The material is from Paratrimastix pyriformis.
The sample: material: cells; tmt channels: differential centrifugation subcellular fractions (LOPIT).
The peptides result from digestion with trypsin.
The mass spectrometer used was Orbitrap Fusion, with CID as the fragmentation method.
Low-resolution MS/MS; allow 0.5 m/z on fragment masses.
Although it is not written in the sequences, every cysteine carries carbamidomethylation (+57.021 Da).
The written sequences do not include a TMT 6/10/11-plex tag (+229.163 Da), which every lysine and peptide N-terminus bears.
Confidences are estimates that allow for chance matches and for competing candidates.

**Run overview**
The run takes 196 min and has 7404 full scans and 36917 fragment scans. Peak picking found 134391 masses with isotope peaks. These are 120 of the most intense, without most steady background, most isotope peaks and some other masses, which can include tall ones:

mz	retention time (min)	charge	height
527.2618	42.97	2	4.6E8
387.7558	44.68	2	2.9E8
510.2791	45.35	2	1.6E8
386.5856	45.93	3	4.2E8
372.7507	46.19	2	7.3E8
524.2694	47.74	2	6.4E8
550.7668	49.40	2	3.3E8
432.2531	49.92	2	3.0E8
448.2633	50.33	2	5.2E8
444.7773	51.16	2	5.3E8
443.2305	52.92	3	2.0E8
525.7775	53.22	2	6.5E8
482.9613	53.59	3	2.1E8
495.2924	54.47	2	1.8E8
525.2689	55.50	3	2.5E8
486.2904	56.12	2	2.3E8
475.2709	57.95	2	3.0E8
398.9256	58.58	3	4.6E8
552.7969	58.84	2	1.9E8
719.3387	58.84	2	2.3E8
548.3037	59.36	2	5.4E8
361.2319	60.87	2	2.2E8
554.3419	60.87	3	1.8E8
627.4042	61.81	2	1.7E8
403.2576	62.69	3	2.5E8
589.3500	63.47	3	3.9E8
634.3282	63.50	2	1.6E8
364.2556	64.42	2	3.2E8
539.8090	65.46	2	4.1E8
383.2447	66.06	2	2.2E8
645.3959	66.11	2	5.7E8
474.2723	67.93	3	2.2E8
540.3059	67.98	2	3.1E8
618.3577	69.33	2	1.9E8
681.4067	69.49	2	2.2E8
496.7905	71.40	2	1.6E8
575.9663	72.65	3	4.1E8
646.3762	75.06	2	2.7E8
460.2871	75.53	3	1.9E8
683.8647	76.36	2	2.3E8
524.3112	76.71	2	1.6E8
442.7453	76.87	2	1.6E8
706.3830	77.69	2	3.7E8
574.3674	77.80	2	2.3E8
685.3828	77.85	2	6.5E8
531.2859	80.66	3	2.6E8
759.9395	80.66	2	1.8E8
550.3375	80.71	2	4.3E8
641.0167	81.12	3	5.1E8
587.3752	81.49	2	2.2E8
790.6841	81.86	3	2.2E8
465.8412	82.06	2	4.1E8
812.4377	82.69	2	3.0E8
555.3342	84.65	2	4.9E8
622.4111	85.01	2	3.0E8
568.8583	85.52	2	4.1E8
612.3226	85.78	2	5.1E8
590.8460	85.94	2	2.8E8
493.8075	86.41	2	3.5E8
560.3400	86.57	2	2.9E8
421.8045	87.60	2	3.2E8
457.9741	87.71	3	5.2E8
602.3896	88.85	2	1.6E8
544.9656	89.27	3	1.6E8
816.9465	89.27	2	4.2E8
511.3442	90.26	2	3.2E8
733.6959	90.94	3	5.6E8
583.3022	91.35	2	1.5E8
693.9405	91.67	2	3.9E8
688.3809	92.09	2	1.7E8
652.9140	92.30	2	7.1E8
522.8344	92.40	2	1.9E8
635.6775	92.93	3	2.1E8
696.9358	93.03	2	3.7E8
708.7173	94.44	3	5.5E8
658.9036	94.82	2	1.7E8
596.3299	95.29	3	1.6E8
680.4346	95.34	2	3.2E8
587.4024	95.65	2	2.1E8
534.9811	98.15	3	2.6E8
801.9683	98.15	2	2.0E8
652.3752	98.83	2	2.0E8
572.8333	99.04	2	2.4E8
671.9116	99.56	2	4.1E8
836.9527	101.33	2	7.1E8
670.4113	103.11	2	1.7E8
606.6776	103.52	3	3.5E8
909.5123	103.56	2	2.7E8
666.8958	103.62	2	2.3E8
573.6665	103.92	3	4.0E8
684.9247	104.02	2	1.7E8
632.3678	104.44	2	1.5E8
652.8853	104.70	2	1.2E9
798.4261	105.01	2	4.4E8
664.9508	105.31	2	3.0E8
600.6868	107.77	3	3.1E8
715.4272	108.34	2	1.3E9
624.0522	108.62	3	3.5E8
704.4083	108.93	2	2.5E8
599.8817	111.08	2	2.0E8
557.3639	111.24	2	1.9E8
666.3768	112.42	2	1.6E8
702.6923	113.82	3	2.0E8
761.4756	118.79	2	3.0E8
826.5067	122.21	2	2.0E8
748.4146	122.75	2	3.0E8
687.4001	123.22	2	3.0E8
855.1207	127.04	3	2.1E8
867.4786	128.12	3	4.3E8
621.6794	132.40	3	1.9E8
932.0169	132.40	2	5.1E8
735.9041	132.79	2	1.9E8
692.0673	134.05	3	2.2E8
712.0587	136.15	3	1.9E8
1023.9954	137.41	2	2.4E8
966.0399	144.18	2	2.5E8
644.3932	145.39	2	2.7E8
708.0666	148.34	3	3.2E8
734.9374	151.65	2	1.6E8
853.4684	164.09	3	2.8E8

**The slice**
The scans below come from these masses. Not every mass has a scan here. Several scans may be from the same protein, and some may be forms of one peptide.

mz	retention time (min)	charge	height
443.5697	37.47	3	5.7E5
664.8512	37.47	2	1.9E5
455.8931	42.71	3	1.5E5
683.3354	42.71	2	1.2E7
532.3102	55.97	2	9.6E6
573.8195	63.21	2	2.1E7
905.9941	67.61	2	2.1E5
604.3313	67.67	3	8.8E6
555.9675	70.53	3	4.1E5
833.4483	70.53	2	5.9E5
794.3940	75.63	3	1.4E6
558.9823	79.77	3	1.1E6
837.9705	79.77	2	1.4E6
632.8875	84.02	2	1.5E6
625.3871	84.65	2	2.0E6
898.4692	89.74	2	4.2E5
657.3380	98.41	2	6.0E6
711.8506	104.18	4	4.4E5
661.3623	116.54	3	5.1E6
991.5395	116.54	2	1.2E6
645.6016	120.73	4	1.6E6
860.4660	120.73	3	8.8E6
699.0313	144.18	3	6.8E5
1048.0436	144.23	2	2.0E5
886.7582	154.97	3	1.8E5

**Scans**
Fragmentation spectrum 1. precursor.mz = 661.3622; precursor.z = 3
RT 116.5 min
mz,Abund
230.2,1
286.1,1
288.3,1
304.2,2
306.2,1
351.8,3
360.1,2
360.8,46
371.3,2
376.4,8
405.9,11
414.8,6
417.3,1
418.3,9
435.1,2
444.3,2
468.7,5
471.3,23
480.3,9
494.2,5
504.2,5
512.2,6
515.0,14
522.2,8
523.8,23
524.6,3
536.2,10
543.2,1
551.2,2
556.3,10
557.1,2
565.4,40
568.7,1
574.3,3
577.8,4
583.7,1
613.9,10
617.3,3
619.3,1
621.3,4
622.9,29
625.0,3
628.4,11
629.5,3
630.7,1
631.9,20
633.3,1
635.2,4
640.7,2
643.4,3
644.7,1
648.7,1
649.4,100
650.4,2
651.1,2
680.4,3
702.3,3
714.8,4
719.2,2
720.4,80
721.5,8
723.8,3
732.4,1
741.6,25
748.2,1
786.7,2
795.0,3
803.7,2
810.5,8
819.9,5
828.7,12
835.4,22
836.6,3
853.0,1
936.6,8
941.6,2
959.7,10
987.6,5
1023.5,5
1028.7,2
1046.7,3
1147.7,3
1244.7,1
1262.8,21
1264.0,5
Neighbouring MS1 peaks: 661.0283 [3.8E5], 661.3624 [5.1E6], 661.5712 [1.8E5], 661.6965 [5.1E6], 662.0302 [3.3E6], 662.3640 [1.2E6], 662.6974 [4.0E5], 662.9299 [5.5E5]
Top hit: TIAIISMSTDPSCK, probability 99%
Source protein: Ornithine aminotransferase (PAPYR_2291, A0ABQ8URU6)
Identified fragments: y1 +K 376.4; y2 +C 536.2; y4 +PS 720.4; y4^2 360.8; y5 +D 835.4; y5^2 418.3; y6 +T 936.6; y7 +S 1023.5; y8^2 +M 577.8; y9^2 +S 621.3; b4 628.4; b5 +I 741.6; b6 +S 828.7; b7 +M 959.7; b7^2 480.3; b8 +S 1046.7; b8^2 523.8; b9 +T 1147.7; b9^2 574.3; b10 +D 1262.8; b10^2 631.9; b11^2 +P 680.4; b6-18 810.5; b7-18^2 471.3; b8-18^2 515.0; b9-18^2 565.4; b10-18^2 622.9; b13-18^2 795.0; b4 M+1 629.5; y4 M+1 721.5; y5 M+1 836.6

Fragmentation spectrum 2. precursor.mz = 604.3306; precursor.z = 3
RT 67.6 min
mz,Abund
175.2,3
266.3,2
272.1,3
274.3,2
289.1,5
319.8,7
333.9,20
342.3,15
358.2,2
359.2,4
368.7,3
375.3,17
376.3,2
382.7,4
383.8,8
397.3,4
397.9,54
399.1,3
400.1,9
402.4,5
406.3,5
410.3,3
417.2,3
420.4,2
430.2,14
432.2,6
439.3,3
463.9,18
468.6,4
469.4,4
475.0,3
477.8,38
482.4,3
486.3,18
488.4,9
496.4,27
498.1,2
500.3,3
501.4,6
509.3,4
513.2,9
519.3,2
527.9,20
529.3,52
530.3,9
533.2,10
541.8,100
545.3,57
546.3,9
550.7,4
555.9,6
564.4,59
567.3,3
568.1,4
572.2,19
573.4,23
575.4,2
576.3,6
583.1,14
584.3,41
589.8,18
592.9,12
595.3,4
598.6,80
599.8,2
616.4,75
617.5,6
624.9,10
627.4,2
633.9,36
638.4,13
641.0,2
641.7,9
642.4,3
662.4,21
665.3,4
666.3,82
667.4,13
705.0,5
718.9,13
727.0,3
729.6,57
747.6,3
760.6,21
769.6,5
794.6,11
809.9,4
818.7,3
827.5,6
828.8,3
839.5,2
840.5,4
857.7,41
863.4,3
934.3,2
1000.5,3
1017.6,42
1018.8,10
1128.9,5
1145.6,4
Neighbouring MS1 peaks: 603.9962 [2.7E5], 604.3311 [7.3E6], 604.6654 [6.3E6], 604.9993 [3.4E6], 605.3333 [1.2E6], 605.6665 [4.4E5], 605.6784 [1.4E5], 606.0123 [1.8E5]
Top hit: EAVHQCQLAGITVR, probability 99%
Source protein: Ion-transporting P-type ATPase (PAPYR_761, A0ABQ8UUE7)
Identified fragments: y1 +R 175.2; y2 +V 274.3; y3 +T 375.3; y4 +I 488.4; y5 +G 545.3; y6 +A 616.4; y7 +L 729.6; y8 +Q 857.7; y9 +C 1017.6; y9^2 509.3; y10 +Q 1145.6; y10^2 573.4; y11^2 +H 641.7; y13^2 +AV 727.0; b1 +E 359.2; b2 +A 430.2; b3 +V 529.3; b4 +H 666.3; b4^2 333.9; b5 +Q 794.6; b5^2 397.9; b6^2 +C 477.8; b7^2 +Q 541.8; b9^2 +LA 633.9; b10^2 +G 662.4; b11^2 +I 718.9; b12^2 +T 769.6; b9-18^2 624.9; b12-18^2 760.6; a4 638.4; y3 M+1 376.3; b3 M+1 530.3; y5 M+1 546.3; y6 M+1 617.5; b4 M+1 667.4

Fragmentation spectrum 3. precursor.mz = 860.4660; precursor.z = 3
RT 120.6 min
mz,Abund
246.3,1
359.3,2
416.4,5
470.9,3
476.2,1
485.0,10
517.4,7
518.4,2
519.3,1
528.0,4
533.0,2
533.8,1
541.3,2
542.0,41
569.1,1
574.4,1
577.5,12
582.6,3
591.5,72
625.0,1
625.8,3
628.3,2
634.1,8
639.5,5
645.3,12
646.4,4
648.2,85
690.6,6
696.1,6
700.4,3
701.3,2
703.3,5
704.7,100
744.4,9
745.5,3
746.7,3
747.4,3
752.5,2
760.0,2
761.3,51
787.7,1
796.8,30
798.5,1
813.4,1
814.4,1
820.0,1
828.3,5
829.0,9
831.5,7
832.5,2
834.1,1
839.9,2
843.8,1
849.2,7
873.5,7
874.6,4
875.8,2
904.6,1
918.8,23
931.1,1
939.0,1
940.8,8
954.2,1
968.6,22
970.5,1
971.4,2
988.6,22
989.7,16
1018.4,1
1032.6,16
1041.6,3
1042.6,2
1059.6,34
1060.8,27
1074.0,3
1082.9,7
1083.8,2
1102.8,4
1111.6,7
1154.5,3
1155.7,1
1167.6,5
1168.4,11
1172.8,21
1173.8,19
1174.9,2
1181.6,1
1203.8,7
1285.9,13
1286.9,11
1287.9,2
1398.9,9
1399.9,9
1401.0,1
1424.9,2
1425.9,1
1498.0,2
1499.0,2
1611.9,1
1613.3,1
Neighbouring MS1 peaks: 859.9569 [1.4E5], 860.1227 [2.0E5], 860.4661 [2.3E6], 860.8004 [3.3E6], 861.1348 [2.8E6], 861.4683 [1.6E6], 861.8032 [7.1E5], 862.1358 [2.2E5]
Top hit: ALCEQHNVLLIADEVQTGIAR, probability 99%
Source protein: Ornithine aminotransferase (PAPYR_2291, A0ABQ8URU6)
Identified fragments: y4 416.4; y5 +T 517.4; y6 +Q 645.3; y7 +V 744.4; y8 +E 873.5; y9 +D 988.6; y10 +A 1059.6; y11 +I 1172.8; y12 +L 1285.9; y13 +L 1398.9; y14 +V 1498.0; b4 703.3; b5 +Q 831.5; b6 +H 968.6; b6^2 485.0; b7^2 +N 542.0; b8^2 +V 591.5; b9^2 +L 648.2; b10^2 +L 704.7; b11^2 +I 761.3; b12^2 +A 796.8; b14^2 +DE 918.8; b17^2 +VQT 1082.9; b19^2 +GI 1167.6; y10-18 1041.6; y5 M+1 518.4; y6 M+1 646.4; y7 M+1 745.5; b5 M+1 832.5; y8 M+1 874.6; y9 M+1 989.7; y10-18 M+1 1042.6; y10 M+1 1060.8; y11 M+1 1173.8; y12 M+1 1286.9; y13 M+1 1399.9; y14 M+1 1499.0

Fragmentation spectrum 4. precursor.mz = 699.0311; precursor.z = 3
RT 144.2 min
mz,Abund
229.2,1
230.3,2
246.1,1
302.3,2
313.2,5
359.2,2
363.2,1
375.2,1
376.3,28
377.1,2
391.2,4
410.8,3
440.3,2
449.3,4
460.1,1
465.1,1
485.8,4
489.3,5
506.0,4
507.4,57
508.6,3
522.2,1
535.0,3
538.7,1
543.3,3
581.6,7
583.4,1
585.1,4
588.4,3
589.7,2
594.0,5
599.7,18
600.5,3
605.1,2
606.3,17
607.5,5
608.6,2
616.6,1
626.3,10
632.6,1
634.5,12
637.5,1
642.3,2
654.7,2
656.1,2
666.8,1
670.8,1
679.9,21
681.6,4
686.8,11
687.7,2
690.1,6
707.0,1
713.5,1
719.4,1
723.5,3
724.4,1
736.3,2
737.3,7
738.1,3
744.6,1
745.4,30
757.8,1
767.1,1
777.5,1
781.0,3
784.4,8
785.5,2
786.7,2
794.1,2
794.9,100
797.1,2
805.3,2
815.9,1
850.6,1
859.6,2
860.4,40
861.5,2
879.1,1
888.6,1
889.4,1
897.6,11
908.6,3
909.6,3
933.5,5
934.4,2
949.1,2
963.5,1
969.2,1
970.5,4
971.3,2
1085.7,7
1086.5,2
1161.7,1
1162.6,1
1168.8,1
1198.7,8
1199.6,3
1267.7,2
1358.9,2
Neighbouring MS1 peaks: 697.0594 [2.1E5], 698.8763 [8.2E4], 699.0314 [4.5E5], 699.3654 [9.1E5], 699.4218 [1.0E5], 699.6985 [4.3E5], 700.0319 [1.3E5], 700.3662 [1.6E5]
Top hit: EGPISAWDICMVMK, probability 99%
Source protein: Ornithine aminotransferase (PAPYR_2291, A0ABQ8URU6)
Identified fragments: y1 +K 376.3; y2 +M 507.4; y3 +V 606.3; y5 +CM 897.6; y5^2 449.3; b4 626.3; b6 +SA 784.4; b7 +W 970.5; b7^2 485.8; b8 +D 1085.7; b8^2 543.3; b9 +I 1198.7; b9^2 599.7; b10 +C 1358.9; b10^2 679.9; b11^2 +M 745.4; b12^2 +V 794.9; b13^2 +M 860.4; y2-18 489.3; y3-18 588.4; y1 M+1 377.1; y2 M+1 508.6; b6 M+1 785.5; b7 M+1 971.3; b9 M+1 1199.6

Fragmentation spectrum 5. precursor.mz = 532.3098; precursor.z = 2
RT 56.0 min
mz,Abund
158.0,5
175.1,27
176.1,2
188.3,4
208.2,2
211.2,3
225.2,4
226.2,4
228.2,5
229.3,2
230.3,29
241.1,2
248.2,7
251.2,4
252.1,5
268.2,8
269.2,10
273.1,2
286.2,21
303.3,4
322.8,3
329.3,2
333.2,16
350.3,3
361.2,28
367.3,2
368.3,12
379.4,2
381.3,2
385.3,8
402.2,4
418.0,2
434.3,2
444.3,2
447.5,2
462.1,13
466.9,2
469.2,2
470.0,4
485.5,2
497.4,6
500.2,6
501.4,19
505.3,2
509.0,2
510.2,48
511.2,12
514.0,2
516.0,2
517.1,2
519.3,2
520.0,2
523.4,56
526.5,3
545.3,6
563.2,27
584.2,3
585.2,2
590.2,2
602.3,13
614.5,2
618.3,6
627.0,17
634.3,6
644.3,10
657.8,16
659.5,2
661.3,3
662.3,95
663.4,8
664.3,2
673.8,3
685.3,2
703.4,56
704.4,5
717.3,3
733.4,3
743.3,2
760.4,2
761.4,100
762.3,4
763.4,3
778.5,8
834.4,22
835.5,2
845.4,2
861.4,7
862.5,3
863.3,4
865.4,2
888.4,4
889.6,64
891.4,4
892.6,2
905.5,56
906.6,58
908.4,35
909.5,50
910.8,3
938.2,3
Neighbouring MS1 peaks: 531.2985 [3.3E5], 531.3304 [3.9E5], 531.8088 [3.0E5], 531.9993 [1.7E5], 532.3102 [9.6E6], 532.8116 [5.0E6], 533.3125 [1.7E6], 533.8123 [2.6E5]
Top hit: MTTVVQR, probability 99%
Source protein: Ion-transporting P-type ATPase (PAPYR_761, A0ABQ8UUE7)
Identified fragments: y1 +R 175.1; y2 +Q 303.3; y3 +V 402.2; y4 +V 501.4; y5 +T 602.3; y6 +T 703.4; b1 +M 361.2; b2 +T 462.1; b3 +T 563.2; b4 +V 662.3; b5 +V 761.4; b6 +Q 889.6; y1-17 158.0; y2-17 286.2; y3-17 385.3; y5-18 584.2; y6-18 685.3; b3-18 545.3; b4-18 644.3; a1 333.2; prec-18^2 523.4; b4 M+1 663.4; y6 M+1 704.4; b5 M+1 762.3

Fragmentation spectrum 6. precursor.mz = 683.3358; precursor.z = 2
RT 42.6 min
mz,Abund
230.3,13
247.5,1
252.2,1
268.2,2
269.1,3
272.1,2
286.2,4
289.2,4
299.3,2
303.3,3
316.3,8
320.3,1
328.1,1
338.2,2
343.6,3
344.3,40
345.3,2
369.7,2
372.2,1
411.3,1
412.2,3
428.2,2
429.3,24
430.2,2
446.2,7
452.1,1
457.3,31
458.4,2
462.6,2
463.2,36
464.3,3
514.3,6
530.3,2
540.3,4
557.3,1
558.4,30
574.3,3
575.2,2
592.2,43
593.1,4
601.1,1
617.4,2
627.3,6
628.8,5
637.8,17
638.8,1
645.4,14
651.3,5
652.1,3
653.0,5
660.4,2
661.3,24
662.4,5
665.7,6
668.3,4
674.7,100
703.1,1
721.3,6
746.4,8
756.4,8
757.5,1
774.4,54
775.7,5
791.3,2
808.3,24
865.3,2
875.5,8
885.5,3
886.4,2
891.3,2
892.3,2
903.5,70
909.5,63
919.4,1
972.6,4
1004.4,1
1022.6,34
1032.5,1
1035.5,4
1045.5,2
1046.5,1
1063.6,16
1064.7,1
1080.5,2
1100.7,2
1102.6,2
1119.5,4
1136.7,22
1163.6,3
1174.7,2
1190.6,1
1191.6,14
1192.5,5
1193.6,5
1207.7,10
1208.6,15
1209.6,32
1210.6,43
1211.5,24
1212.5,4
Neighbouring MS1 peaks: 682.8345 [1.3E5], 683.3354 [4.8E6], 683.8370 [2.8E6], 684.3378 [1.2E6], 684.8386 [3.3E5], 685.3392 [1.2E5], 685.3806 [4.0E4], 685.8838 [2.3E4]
Top hit: NITSEECQR, probability 99%
Source protein: Ornithine aminotransferase (PAPYR_2291, A0ABQ8URU6)
Identified fragments: y2 +QR 303.3; y3 +C 463.2; y4 +E 592.2; y5 +E 721.3; y6 +S 808.3; y7 +T 909.5; y8 +I 1022.6; b1 +N 344.3; b2 +I 457.3; b3 +T 558.4; b4 +S 645.4; b5 +E 774.4; b6 +E 903.5; b7 +C 1063.6; b8 +Q 1191.6; y2-17 286.2; y4-18 574.3; y6-17 791.3; y7-18 891.3; y7-17 892.3; b3-18 540.3; b5-18 756.4; b6-18 885.5; a1 316.3; a2 429.3; a6 875.5; a7 1035.5; a8 1163.6; prec-18^2 674.7; b2 M+1 458.4; y3 M+1 464.3; y4 M+1 593.1; b7 M+1 1064.7; b8 M+1 1192.5

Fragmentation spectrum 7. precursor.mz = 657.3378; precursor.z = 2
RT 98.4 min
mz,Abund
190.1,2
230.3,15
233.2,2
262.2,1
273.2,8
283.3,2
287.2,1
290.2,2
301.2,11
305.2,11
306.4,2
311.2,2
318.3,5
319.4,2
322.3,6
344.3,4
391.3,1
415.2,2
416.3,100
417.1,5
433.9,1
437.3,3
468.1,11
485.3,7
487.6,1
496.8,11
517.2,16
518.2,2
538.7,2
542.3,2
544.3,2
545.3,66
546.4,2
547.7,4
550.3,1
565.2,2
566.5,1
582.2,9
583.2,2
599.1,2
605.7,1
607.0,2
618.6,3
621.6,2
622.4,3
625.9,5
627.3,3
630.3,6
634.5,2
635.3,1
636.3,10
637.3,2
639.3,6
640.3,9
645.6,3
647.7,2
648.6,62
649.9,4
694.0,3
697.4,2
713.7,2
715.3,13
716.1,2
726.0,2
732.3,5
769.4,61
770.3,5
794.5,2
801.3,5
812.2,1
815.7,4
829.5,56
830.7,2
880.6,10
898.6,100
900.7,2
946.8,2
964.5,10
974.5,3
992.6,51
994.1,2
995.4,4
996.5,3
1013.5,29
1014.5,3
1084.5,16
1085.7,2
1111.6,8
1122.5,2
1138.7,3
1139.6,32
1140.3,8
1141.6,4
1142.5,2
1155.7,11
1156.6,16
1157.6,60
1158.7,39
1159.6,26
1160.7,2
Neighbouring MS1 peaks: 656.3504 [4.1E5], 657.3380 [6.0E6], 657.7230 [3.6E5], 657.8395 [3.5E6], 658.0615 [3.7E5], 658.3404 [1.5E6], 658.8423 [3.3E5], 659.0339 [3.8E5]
Top hit: ADELGNYFR, probability 99%
Source protein: Ornithine aminotransferase (PAPYR_2291, A0ABQ8URU6)
Identified fragments: y2 +FR 322.3; y3 +Y 485.3; y6 +LGN 769.4; y7 +E 898.6; y8 +D 1013.5; b1 +A 301.2; b2 +D 416.3; b3 +E 545.3; b5 +LG 715.3; b6 +N 829.5; b7 +Y 992.6; b8 +F 1139.6; y2-17 305.2; y4-17 582.2; y5-17 639.3; y8-18 995.4; b4-18 640.3; b7-18 974.5; b8-17 1122.5; a1 273.2; a3 517.2; a7 964.5; a8 1111.6; prec-18^2 648.6; b2 M+1 417.1; b3 M+1 546.4; y4-17 M+1 583.2; y6 M+1 770.3; y8 M+1 1014.5

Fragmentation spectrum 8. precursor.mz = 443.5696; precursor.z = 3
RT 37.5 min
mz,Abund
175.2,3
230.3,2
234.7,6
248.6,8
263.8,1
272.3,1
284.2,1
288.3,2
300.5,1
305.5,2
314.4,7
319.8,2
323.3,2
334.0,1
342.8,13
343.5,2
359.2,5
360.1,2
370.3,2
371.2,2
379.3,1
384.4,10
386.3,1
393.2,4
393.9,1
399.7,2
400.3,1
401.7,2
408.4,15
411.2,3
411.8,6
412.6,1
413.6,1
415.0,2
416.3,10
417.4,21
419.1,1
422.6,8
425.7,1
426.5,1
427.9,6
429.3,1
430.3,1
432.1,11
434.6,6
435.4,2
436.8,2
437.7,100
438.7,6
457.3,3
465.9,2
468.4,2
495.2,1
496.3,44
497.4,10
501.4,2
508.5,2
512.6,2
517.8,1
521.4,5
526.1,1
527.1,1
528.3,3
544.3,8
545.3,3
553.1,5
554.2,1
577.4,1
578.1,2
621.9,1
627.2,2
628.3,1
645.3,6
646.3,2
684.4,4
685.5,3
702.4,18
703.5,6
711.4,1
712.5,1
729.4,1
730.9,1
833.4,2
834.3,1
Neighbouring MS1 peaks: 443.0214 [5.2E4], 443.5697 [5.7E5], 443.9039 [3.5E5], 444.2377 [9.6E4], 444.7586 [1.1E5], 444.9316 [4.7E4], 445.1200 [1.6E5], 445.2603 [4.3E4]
Top hit: EHMGTQQLR, probability 99%
Source protein: Ion-transporting P-type ATPase (PAPYR_761, A0ABQ8UUE7)
Identified fragments: y1 +R 175.2; y2 +L 288.3; y3 +Q 416.3; y4 +Q 544.3; y5 +T 645.3; y6 +G 702.4; y7^2 +M 417.4; b1 +E 359.2; b2 +H 496.3; b2^2 248.6; b5^2 +MGT 393.2; b6^2 +Q 457.3; b7^2 +Q 521.4; y7-18^2 408.4; b5-18^2 384.4; a2 468.4; b4^2 or y6-18^2 342.8; prec-18^3 437.7; b2 M+1 497.4; y4 M+1 545.3; y5 M+1 646.3; y6 M+1 703.5

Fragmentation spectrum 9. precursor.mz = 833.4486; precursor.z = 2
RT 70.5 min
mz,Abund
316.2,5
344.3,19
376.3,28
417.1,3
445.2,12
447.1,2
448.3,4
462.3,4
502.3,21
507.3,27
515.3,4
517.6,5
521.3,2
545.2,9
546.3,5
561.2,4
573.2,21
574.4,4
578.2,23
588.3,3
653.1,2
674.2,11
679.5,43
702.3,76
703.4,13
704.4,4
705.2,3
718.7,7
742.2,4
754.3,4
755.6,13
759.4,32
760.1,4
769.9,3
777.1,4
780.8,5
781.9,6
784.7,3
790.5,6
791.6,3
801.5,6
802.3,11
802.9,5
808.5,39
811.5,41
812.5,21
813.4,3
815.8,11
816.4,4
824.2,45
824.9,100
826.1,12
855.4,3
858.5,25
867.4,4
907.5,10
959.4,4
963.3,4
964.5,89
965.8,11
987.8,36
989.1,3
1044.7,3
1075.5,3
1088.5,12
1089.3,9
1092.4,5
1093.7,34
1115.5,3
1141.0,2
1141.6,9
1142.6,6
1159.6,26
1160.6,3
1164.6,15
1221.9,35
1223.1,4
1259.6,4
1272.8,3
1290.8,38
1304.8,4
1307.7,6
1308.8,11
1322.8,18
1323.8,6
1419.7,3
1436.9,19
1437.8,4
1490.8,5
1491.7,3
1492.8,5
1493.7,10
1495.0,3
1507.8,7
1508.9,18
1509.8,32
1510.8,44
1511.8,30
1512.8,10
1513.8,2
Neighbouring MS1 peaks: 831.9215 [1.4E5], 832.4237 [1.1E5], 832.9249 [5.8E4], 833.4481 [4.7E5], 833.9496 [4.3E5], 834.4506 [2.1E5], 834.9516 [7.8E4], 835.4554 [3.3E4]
Top hit: NTGAEGVETAMK, probability 99%
Source protein: Ornithine aminotransferase (PAPYR_2291, A0ABQ8URU6)
Identified fragments: y1 +K 376.3; y2 +M 507.3; y4 +TA 679.5; y5 +E 808.5; y6 +V 907.5; y7 +G 964.5; y8 +E 1093.7; y9 +A 1164.6; y10 +G 1221.9; y11 +T 1322.8; b1 +N 344.3; b2 +T 445.2; b3 +G 502.3; b5 +AE 702.3; b6 +G 759.4; b7 +V 858.5; b9 +ET 1088.5; b10 +A 1159.6; b11 +M 1290.8; y5-18 790.5; y8-18 1075.5; b10-18 1141.6; prec-18^2 824.9; b5 M+1 703.4; y5-18 M+1 791.6; b9 M+1 1089.3; b10 M+1 1160.6; y11 M+1 1323.8

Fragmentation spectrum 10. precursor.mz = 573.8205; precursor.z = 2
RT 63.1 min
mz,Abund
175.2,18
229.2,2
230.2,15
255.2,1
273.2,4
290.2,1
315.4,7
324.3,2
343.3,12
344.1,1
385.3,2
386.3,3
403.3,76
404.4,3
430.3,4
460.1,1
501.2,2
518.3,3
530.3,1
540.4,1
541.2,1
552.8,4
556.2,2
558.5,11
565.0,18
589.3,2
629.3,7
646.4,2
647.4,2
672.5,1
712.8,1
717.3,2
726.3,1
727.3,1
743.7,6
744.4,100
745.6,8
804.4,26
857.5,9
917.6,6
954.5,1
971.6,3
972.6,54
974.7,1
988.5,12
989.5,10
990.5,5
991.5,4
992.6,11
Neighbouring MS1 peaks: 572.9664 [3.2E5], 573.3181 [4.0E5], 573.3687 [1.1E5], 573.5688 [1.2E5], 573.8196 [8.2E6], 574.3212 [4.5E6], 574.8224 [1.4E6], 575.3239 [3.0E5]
Top hit: ISQADLDR, probability 99%
Source protein: Ion-transporting P-type ATPase (PAPYR_761, A0ABQ8UUE7)
Identified fragments: y1 +R 175.2; y2 +D 290.2; y3 +L 403.3; y4 +D 518.3; y5 +A 589.3; y6 +Q 717.3; y7 +S 804.4; b1 +I 343.3; b2 +S 430.3; b3 +Q 558.5; b4 +A 629.3; b5 +D 744.4; b6 +L 857.5; b7 +D 972.6; y2-17 273.2; y3-17 386.3; b7-18 954.5; a1 315.4; prec-18^2 565.0; y3 M+1 404.4

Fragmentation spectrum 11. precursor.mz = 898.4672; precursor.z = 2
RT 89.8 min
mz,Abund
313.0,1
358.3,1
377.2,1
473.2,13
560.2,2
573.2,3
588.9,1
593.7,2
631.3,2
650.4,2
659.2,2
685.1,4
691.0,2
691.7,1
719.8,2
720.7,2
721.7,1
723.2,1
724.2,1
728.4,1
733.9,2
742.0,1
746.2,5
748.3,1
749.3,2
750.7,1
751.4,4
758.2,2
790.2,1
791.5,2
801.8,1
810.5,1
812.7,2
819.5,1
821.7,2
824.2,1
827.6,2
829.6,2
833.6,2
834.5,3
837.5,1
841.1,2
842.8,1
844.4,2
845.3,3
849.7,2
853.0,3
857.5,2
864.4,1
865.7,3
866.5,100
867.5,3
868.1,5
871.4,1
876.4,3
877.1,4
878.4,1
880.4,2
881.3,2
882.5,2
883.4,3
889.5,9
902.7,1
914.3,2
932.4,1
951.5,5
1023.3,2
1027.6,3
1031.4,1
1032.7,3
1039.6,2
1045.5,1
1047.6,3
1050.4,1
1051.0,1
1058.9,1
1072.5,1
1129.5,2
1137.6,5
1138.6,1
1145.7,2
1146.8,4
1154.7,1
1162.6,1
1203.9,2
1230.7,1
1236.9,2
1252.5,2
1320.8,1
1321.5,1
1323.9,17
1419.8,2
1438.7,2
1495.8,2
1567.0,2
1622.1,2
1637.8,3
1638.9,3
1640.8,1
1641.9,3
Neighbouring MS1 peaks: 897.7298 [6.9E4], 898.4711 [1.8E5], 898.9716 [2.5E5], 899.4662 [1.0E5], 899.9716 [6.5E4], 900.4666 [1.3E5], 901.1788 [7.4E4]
Top hit: M[+15.9949]VTGDTIATACAIAR, probability 90%
Source protein: Ion-transporting P-type ATPase (PAPYR_761, A0ABQ8UUE7)
Identified fragments: y10 1047.6; y11-17 1145.7; prec-18^2 889.5

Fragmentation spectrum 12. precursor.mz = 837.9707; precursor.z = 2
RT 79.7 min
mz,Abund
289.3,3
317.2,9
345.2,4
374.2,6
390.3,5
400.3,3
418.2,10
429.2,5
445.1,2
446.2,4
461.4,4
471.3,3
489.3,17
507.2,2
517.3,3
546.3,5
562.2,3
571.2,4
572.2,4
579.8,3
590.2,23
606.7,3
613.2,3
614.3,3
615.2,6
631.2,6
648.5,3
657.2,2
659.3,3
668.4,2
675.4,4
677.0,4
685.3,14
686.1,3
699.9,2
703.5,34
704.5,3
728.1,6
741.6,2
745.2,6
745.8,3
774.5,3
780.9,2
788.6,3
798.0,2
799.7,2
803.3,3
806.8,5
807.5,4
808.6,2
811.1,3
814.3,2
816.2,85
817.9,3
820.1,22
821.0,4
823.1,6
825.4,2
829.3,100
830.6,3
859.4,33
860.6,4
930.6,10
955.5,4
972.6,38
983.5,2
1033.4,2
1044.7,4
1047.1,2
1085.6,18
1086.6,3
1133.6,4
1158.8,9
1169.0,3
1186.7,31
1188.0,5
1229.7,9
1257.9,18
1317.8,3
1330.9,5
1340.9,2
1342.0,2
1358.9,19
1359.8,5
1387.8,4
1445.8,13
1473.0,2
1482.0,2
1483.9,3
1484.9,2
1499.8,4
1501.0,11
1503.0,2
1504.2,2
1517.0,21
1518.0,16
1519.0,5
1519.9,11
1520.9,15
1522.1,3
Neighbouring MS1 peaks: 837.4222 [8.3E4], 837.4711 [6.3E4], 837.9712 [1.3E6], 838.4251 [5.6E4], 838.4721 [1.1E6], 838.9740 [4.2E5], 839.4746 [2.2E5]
Top hit: STATLINNNATGLR, probability 99%
Source protein: Ion-transporting P-type ATPase (PAPYR_761, A0ABQ8UUE7)
Identified fragments: y3 +GLR 345.2; y4 +T 446.2; y5 +A 517.3; y8 +NNN 859.4; y9 +I 972.6; y10 +L 1085.6; y11 +T 1186.7; y13 +TA 1358.9; b1 +S 317.2; b2 +T 418.2; b3 +A 489.3; b4 +T 590.2; b5 +L 703.5; b7 +IN 930.6; b8 +N 1044.7; b9 +N 1158.8; b10 +A 1229.7; b11 +T 1330.9; b12 +G 1387.8; b13 +L 1501.0; b2-18 400.3; b3-18 471.3; a1 289.3; a2 390.3; a3 461.4; a5 675.4; a6 788.6; prec-18^2 829.3; b5 M+1 704.5; y10 M+1 1086.6

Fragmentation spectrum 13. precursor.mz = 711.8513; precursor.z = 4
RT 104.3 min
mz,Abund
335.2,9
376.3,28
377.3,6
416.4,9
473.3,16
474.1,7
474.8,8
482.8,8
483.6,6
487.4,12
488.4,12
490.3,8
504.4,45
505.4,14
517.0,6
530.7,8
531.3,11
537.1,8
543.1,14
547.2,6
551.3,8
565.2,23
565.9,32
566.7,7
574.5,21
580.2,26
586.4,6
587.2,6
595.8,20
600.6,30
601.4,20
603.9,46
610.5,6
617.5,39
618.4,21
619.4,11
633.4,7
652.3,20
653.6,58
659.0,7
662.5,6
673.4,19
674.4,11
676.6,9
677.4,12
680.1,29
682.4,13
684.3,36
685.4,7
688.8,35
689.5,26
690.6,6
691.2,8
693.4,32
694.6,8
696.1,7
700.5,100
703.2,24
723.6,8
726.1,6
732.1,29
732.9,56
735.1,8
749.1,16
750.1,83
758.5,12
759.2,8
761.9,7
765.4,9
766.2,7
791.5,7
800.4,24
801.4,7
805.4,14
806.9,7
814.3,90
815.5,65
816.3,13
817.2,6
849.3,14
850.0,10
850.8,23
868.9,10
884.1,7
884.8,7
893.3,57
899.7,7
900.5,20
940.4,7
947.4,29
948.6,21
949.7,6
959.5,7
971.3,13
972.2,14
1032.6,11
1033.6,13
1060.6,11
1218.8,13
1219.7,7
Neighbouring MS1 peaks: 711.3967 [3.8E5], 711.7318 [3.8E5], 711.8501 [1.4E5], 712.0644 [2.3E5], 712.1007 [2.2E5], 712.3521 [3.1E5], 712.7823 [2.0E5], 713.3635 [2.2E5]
Top hit: EYYDFLSAYSAVNQGHCHPK, probability 99%
Source protein: Ornithine aminotransferase (PAPYR_2291, A0ABQ8URU6)
Identified fragments: y1 +K 376.3; y2 +P 473.3; y3 +H 610.5; y8^2 603.9; y9^2 +V 653.6; y10^2 +A 688.8; y12^2 +YS 814.3; y13^2 +A 849.3; y14^2 +S 893.3; b4 800.4; b5 +F 947.4; b6 +L 1060.6; b8 +SA 1218.8; b10^2 +YS 735.1; b2-18 504.4; y1 M+1 377.3; y2 M+1 474.1; b2-18 M+1 505.4; b4 M+1 801.4; b5 M+1 948.6; b8 M+1 1219.7

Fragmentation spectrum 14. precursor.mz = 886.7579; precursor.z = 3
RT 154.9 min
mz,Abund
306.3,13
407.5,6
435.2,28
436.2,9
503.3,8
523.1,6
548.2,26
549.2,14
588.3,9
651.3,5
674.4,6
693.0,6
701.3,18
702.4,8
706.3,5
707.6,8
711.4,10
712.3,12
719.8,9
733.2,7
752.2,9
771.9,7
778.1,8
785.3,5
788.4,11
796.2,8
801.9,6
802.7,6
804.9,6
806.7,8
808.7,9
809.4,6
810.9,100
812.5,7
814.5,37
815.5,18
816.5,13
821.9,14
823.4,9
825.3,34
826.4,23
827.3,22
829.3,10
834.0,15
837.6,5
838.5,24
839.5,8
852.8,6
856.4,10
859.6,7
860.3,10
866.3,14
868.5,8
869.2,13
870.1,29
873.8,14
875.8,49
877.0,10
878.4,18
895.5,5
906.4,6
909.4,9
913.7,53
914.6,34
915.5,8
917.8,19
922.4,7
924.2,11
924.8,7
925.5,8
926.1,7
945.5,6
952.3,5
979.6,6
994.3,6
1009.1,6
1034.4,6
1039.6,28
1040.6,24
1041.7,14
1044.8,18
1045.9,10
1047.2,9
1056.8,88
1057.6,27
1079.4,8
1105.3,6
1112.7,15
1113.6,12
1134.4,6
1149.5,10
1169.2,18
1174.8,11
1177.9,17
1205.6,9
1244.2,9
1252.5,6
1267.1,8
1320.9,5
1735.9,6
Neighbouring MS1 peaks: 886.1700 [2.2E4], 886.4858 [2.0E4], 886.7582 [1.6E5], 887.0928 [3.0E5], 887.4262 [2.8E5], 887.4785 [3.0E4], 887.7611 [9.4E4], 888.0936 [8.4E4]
Top hit: TEGALLVMCDNWDVNYLEMR, probability 99%
Source protein: Ion-transporting P-type ATPase (PAPYR_761, A0ABQ8UUE7)
Identified fragments: y2 +MR 306.3; y3 +E 435.2; y4 +L 548.2; y5 +Y 711.4; y6 +N 825.3; y8 +DV 1039.6; y13^2 873.8; y15^2 +LV 979.6; b4 588.3; b5 +L 701.3; b6 +L 814.5; b7 +V 913.7; b8 +M 1044.8; b14^2 917.8; b17^2 +NYL 1112.7; y7-18 906.4; b7-18 895.5; b10-18^2 651.3; b16-18^2 1047.2; y3 M+1 436.2; b5 M+1 702.4; b6 M+1 815.5; y6 M+1 826.4; b7 M+1 914.6; b8 M+1 1045.9

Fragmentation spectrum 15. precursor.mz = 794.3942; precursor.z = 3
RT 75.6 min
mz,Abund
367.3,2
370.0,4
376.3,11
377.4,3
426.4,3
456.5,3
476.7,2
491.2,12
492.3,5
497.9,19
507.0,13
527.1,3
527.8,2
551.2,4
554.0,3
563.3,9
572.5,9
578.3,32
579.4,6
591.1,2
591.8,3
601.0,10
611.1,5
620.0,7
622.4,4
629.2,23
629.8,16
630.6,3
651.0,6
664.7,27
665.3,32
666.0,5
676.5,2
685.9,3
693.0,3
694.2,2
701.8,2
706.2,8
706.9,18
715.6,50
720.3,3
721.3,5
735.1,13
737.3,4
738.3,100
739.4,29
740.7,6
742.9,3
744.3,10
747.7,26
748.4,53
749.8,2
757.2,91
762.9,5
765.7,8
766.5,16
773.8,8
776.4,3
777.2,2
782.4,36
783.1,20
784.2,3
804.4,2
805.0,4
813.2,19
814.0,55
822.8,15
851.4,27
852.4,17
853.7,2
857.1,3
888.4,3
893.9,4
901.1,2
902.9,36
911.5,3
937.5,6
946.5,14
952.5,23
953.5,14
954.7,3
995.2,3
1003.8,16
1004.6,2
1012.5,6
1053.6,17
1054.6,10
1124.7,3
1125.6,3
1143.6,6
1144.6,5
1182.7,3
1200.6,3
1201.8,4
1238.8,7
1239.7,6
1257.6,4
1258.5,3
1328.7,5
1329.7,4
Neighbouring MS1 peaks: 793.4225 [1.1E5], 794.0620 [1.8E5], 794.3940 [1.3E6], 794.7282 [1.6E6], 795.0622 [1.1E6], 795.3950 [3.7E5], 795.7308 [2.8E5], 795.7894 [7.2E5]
Top hit: HLAACETMGGATTICSDK, probability 99%
Source protein: Ion-transporting P-type ATPase (PAPYR_761, A0ABQ8UUE7)
Identified fragments: y1 +K 376.3; y2 +D 491.2; y3 +S 578.3; y4 +C 738.3; y5 +I 851.4; y6 +T 952.5; y7 +T 1053.6; y8 +A 1124.7; b1 +H 367.3; b4 +LAA 622.4; b5 +C 782.4; b6 +E 911.5; b7 +T 1012.5; b7^2 507.0; b8 +M 1143.6; b8^2 572.5; b9 +G 1200.6; b9^2 601.0; b10 +G 1257.6; b10^2 629.2; b11 +A 1328.7; b11^2 665.3; b12^2 +T 715.6; b14^2 +TI 822.8; b15^2 +C 902.9; b17^2 +SD 1003.8; y1 M+1 377.4; y2 M+1 492.3; y3 M+1 579.4; y4 M+1 739.4; y5 M+1 852.4; y6 M+1 953.5; y7 M+1 1054.6; b8 M+1 1144.6; b10 M+1 1258.5; b11 M+1 1329.7

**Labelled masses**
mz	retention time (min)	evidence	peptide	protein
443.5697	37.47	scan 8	EHMGTQQLR	Ion-transporting P-type ATPase (A0ABQ8UUE7)
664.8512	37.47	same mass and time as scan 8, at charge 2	EHMGTQQLR	Ion-transporting P-type ATPase (A0ABQ8UUE7)
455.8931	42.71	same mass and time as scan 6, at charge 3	NITSEECQR	Ornithine aminotransferase (A0ABQ8URU6)
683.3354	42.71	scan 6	NITSEECQR	Ornithine aminotransferase (A0ABQ8URU6)
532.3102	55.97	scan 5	MTTVVQR	Ion-transporting P-type ATPase (A0ABQ8UUE7)
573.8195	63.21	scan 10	ISQADLDR	Ion-transporting P-type ATPase (A0ABQ8UUE7)
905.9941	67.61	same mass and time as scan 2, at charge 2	EAVHQCQLAGITVR	Ion-transporting P-type ATPase (A0ABQ8UUE7)
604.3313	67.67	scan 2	EAVHQCQLAGITVR	Ion-transporting P-type ATPase (A0ABQ8UUE7)
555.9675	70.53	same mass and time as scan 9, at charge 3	NTGAEGVETAMK	Ornithine aminotransferase (A0ABQ8URU6)
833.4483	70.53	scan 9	NTGAEGVETAMK	Ornithine aminotransferase (A0ABQ8URU6)
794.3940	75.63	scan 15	HLAACETMGGATTICSDK	Ion-transporting P-type ATPase (A0ABQ8UUE7)
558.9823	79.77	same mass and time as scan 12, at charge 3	STATLINNNATGLR	Ion-transporting P-type ATPase (A0ABQ8UUE7)
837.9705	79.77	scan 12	STATLINNNATGLR	Ion-transporting P-type ATPase (A0ABQ8UUE7)
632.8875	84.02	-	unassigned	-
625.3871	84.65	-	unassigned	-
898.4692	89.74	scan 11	M[+15.9949]VTGDTIATACAIAR	Ion-transporting P-type ATPase (A0ABQ8UUE7)
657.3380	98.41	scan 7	ADELGNYFR	Ornithine aminotransferase (A0ABQ8URU6)
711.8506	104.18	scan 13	EYYDFLSAYSAVNQGHCHPK	Ornithine aminotransferase (A0ABQ8URU6)
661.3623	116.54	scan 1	TIAIISMSTDPSCK	Ornithine aminotransferase (A0ABQ8URU6)
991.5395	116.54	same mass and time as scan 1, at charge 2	TIAIISMSTDPSCK	Ornithine aminotransferase (A0ABQ8URU6)
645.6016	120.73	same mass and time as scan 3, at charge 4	ALCEQHNVLLIADEVQTGIAR	Ornithine aminotransferase (A0ABQ8URU6)
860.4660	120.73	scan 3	ALCEQHNVLLIADEVQTGIAR	Ornithine aminotransferase (A0ABQ8URU6)
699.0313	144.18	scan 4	EGPISAWDICMVMK	Ornithine aminotransferase (A0ABQ8URU6)
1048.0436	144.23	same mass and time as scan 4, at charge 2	EGPISAWDICMVMK	Ornithine aminotransferase (A0ABQ8URU6)
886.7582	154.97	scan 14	TEGALLVMCDNWDVNYLEMR	Ion-transporting P-type ATPase (A0ABQ8UUE7)

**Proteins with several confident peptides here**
- Scans 1, 3, 4, 6, 7, 9 and 13: 7 peptides of Ornithine aminotransferase (PAPYR_2291, A0ABQ8URU6). These scans cover residues 18-26, 58-77, 121-132, 162-175, 234-254, 332-340 and 369-382 of its 435 residues.
- Scans 2, 5, 8, 10, 11, 12, 14 and 15: 8 peptides of Ion-transporting P-type ATPase (PAPYR_761, A0ABQ8UUE7). These scans cover residues 362-379, 425-438, 445-464, 484-490, 563-571, 613-641 and 961-968 of its 1045 residues.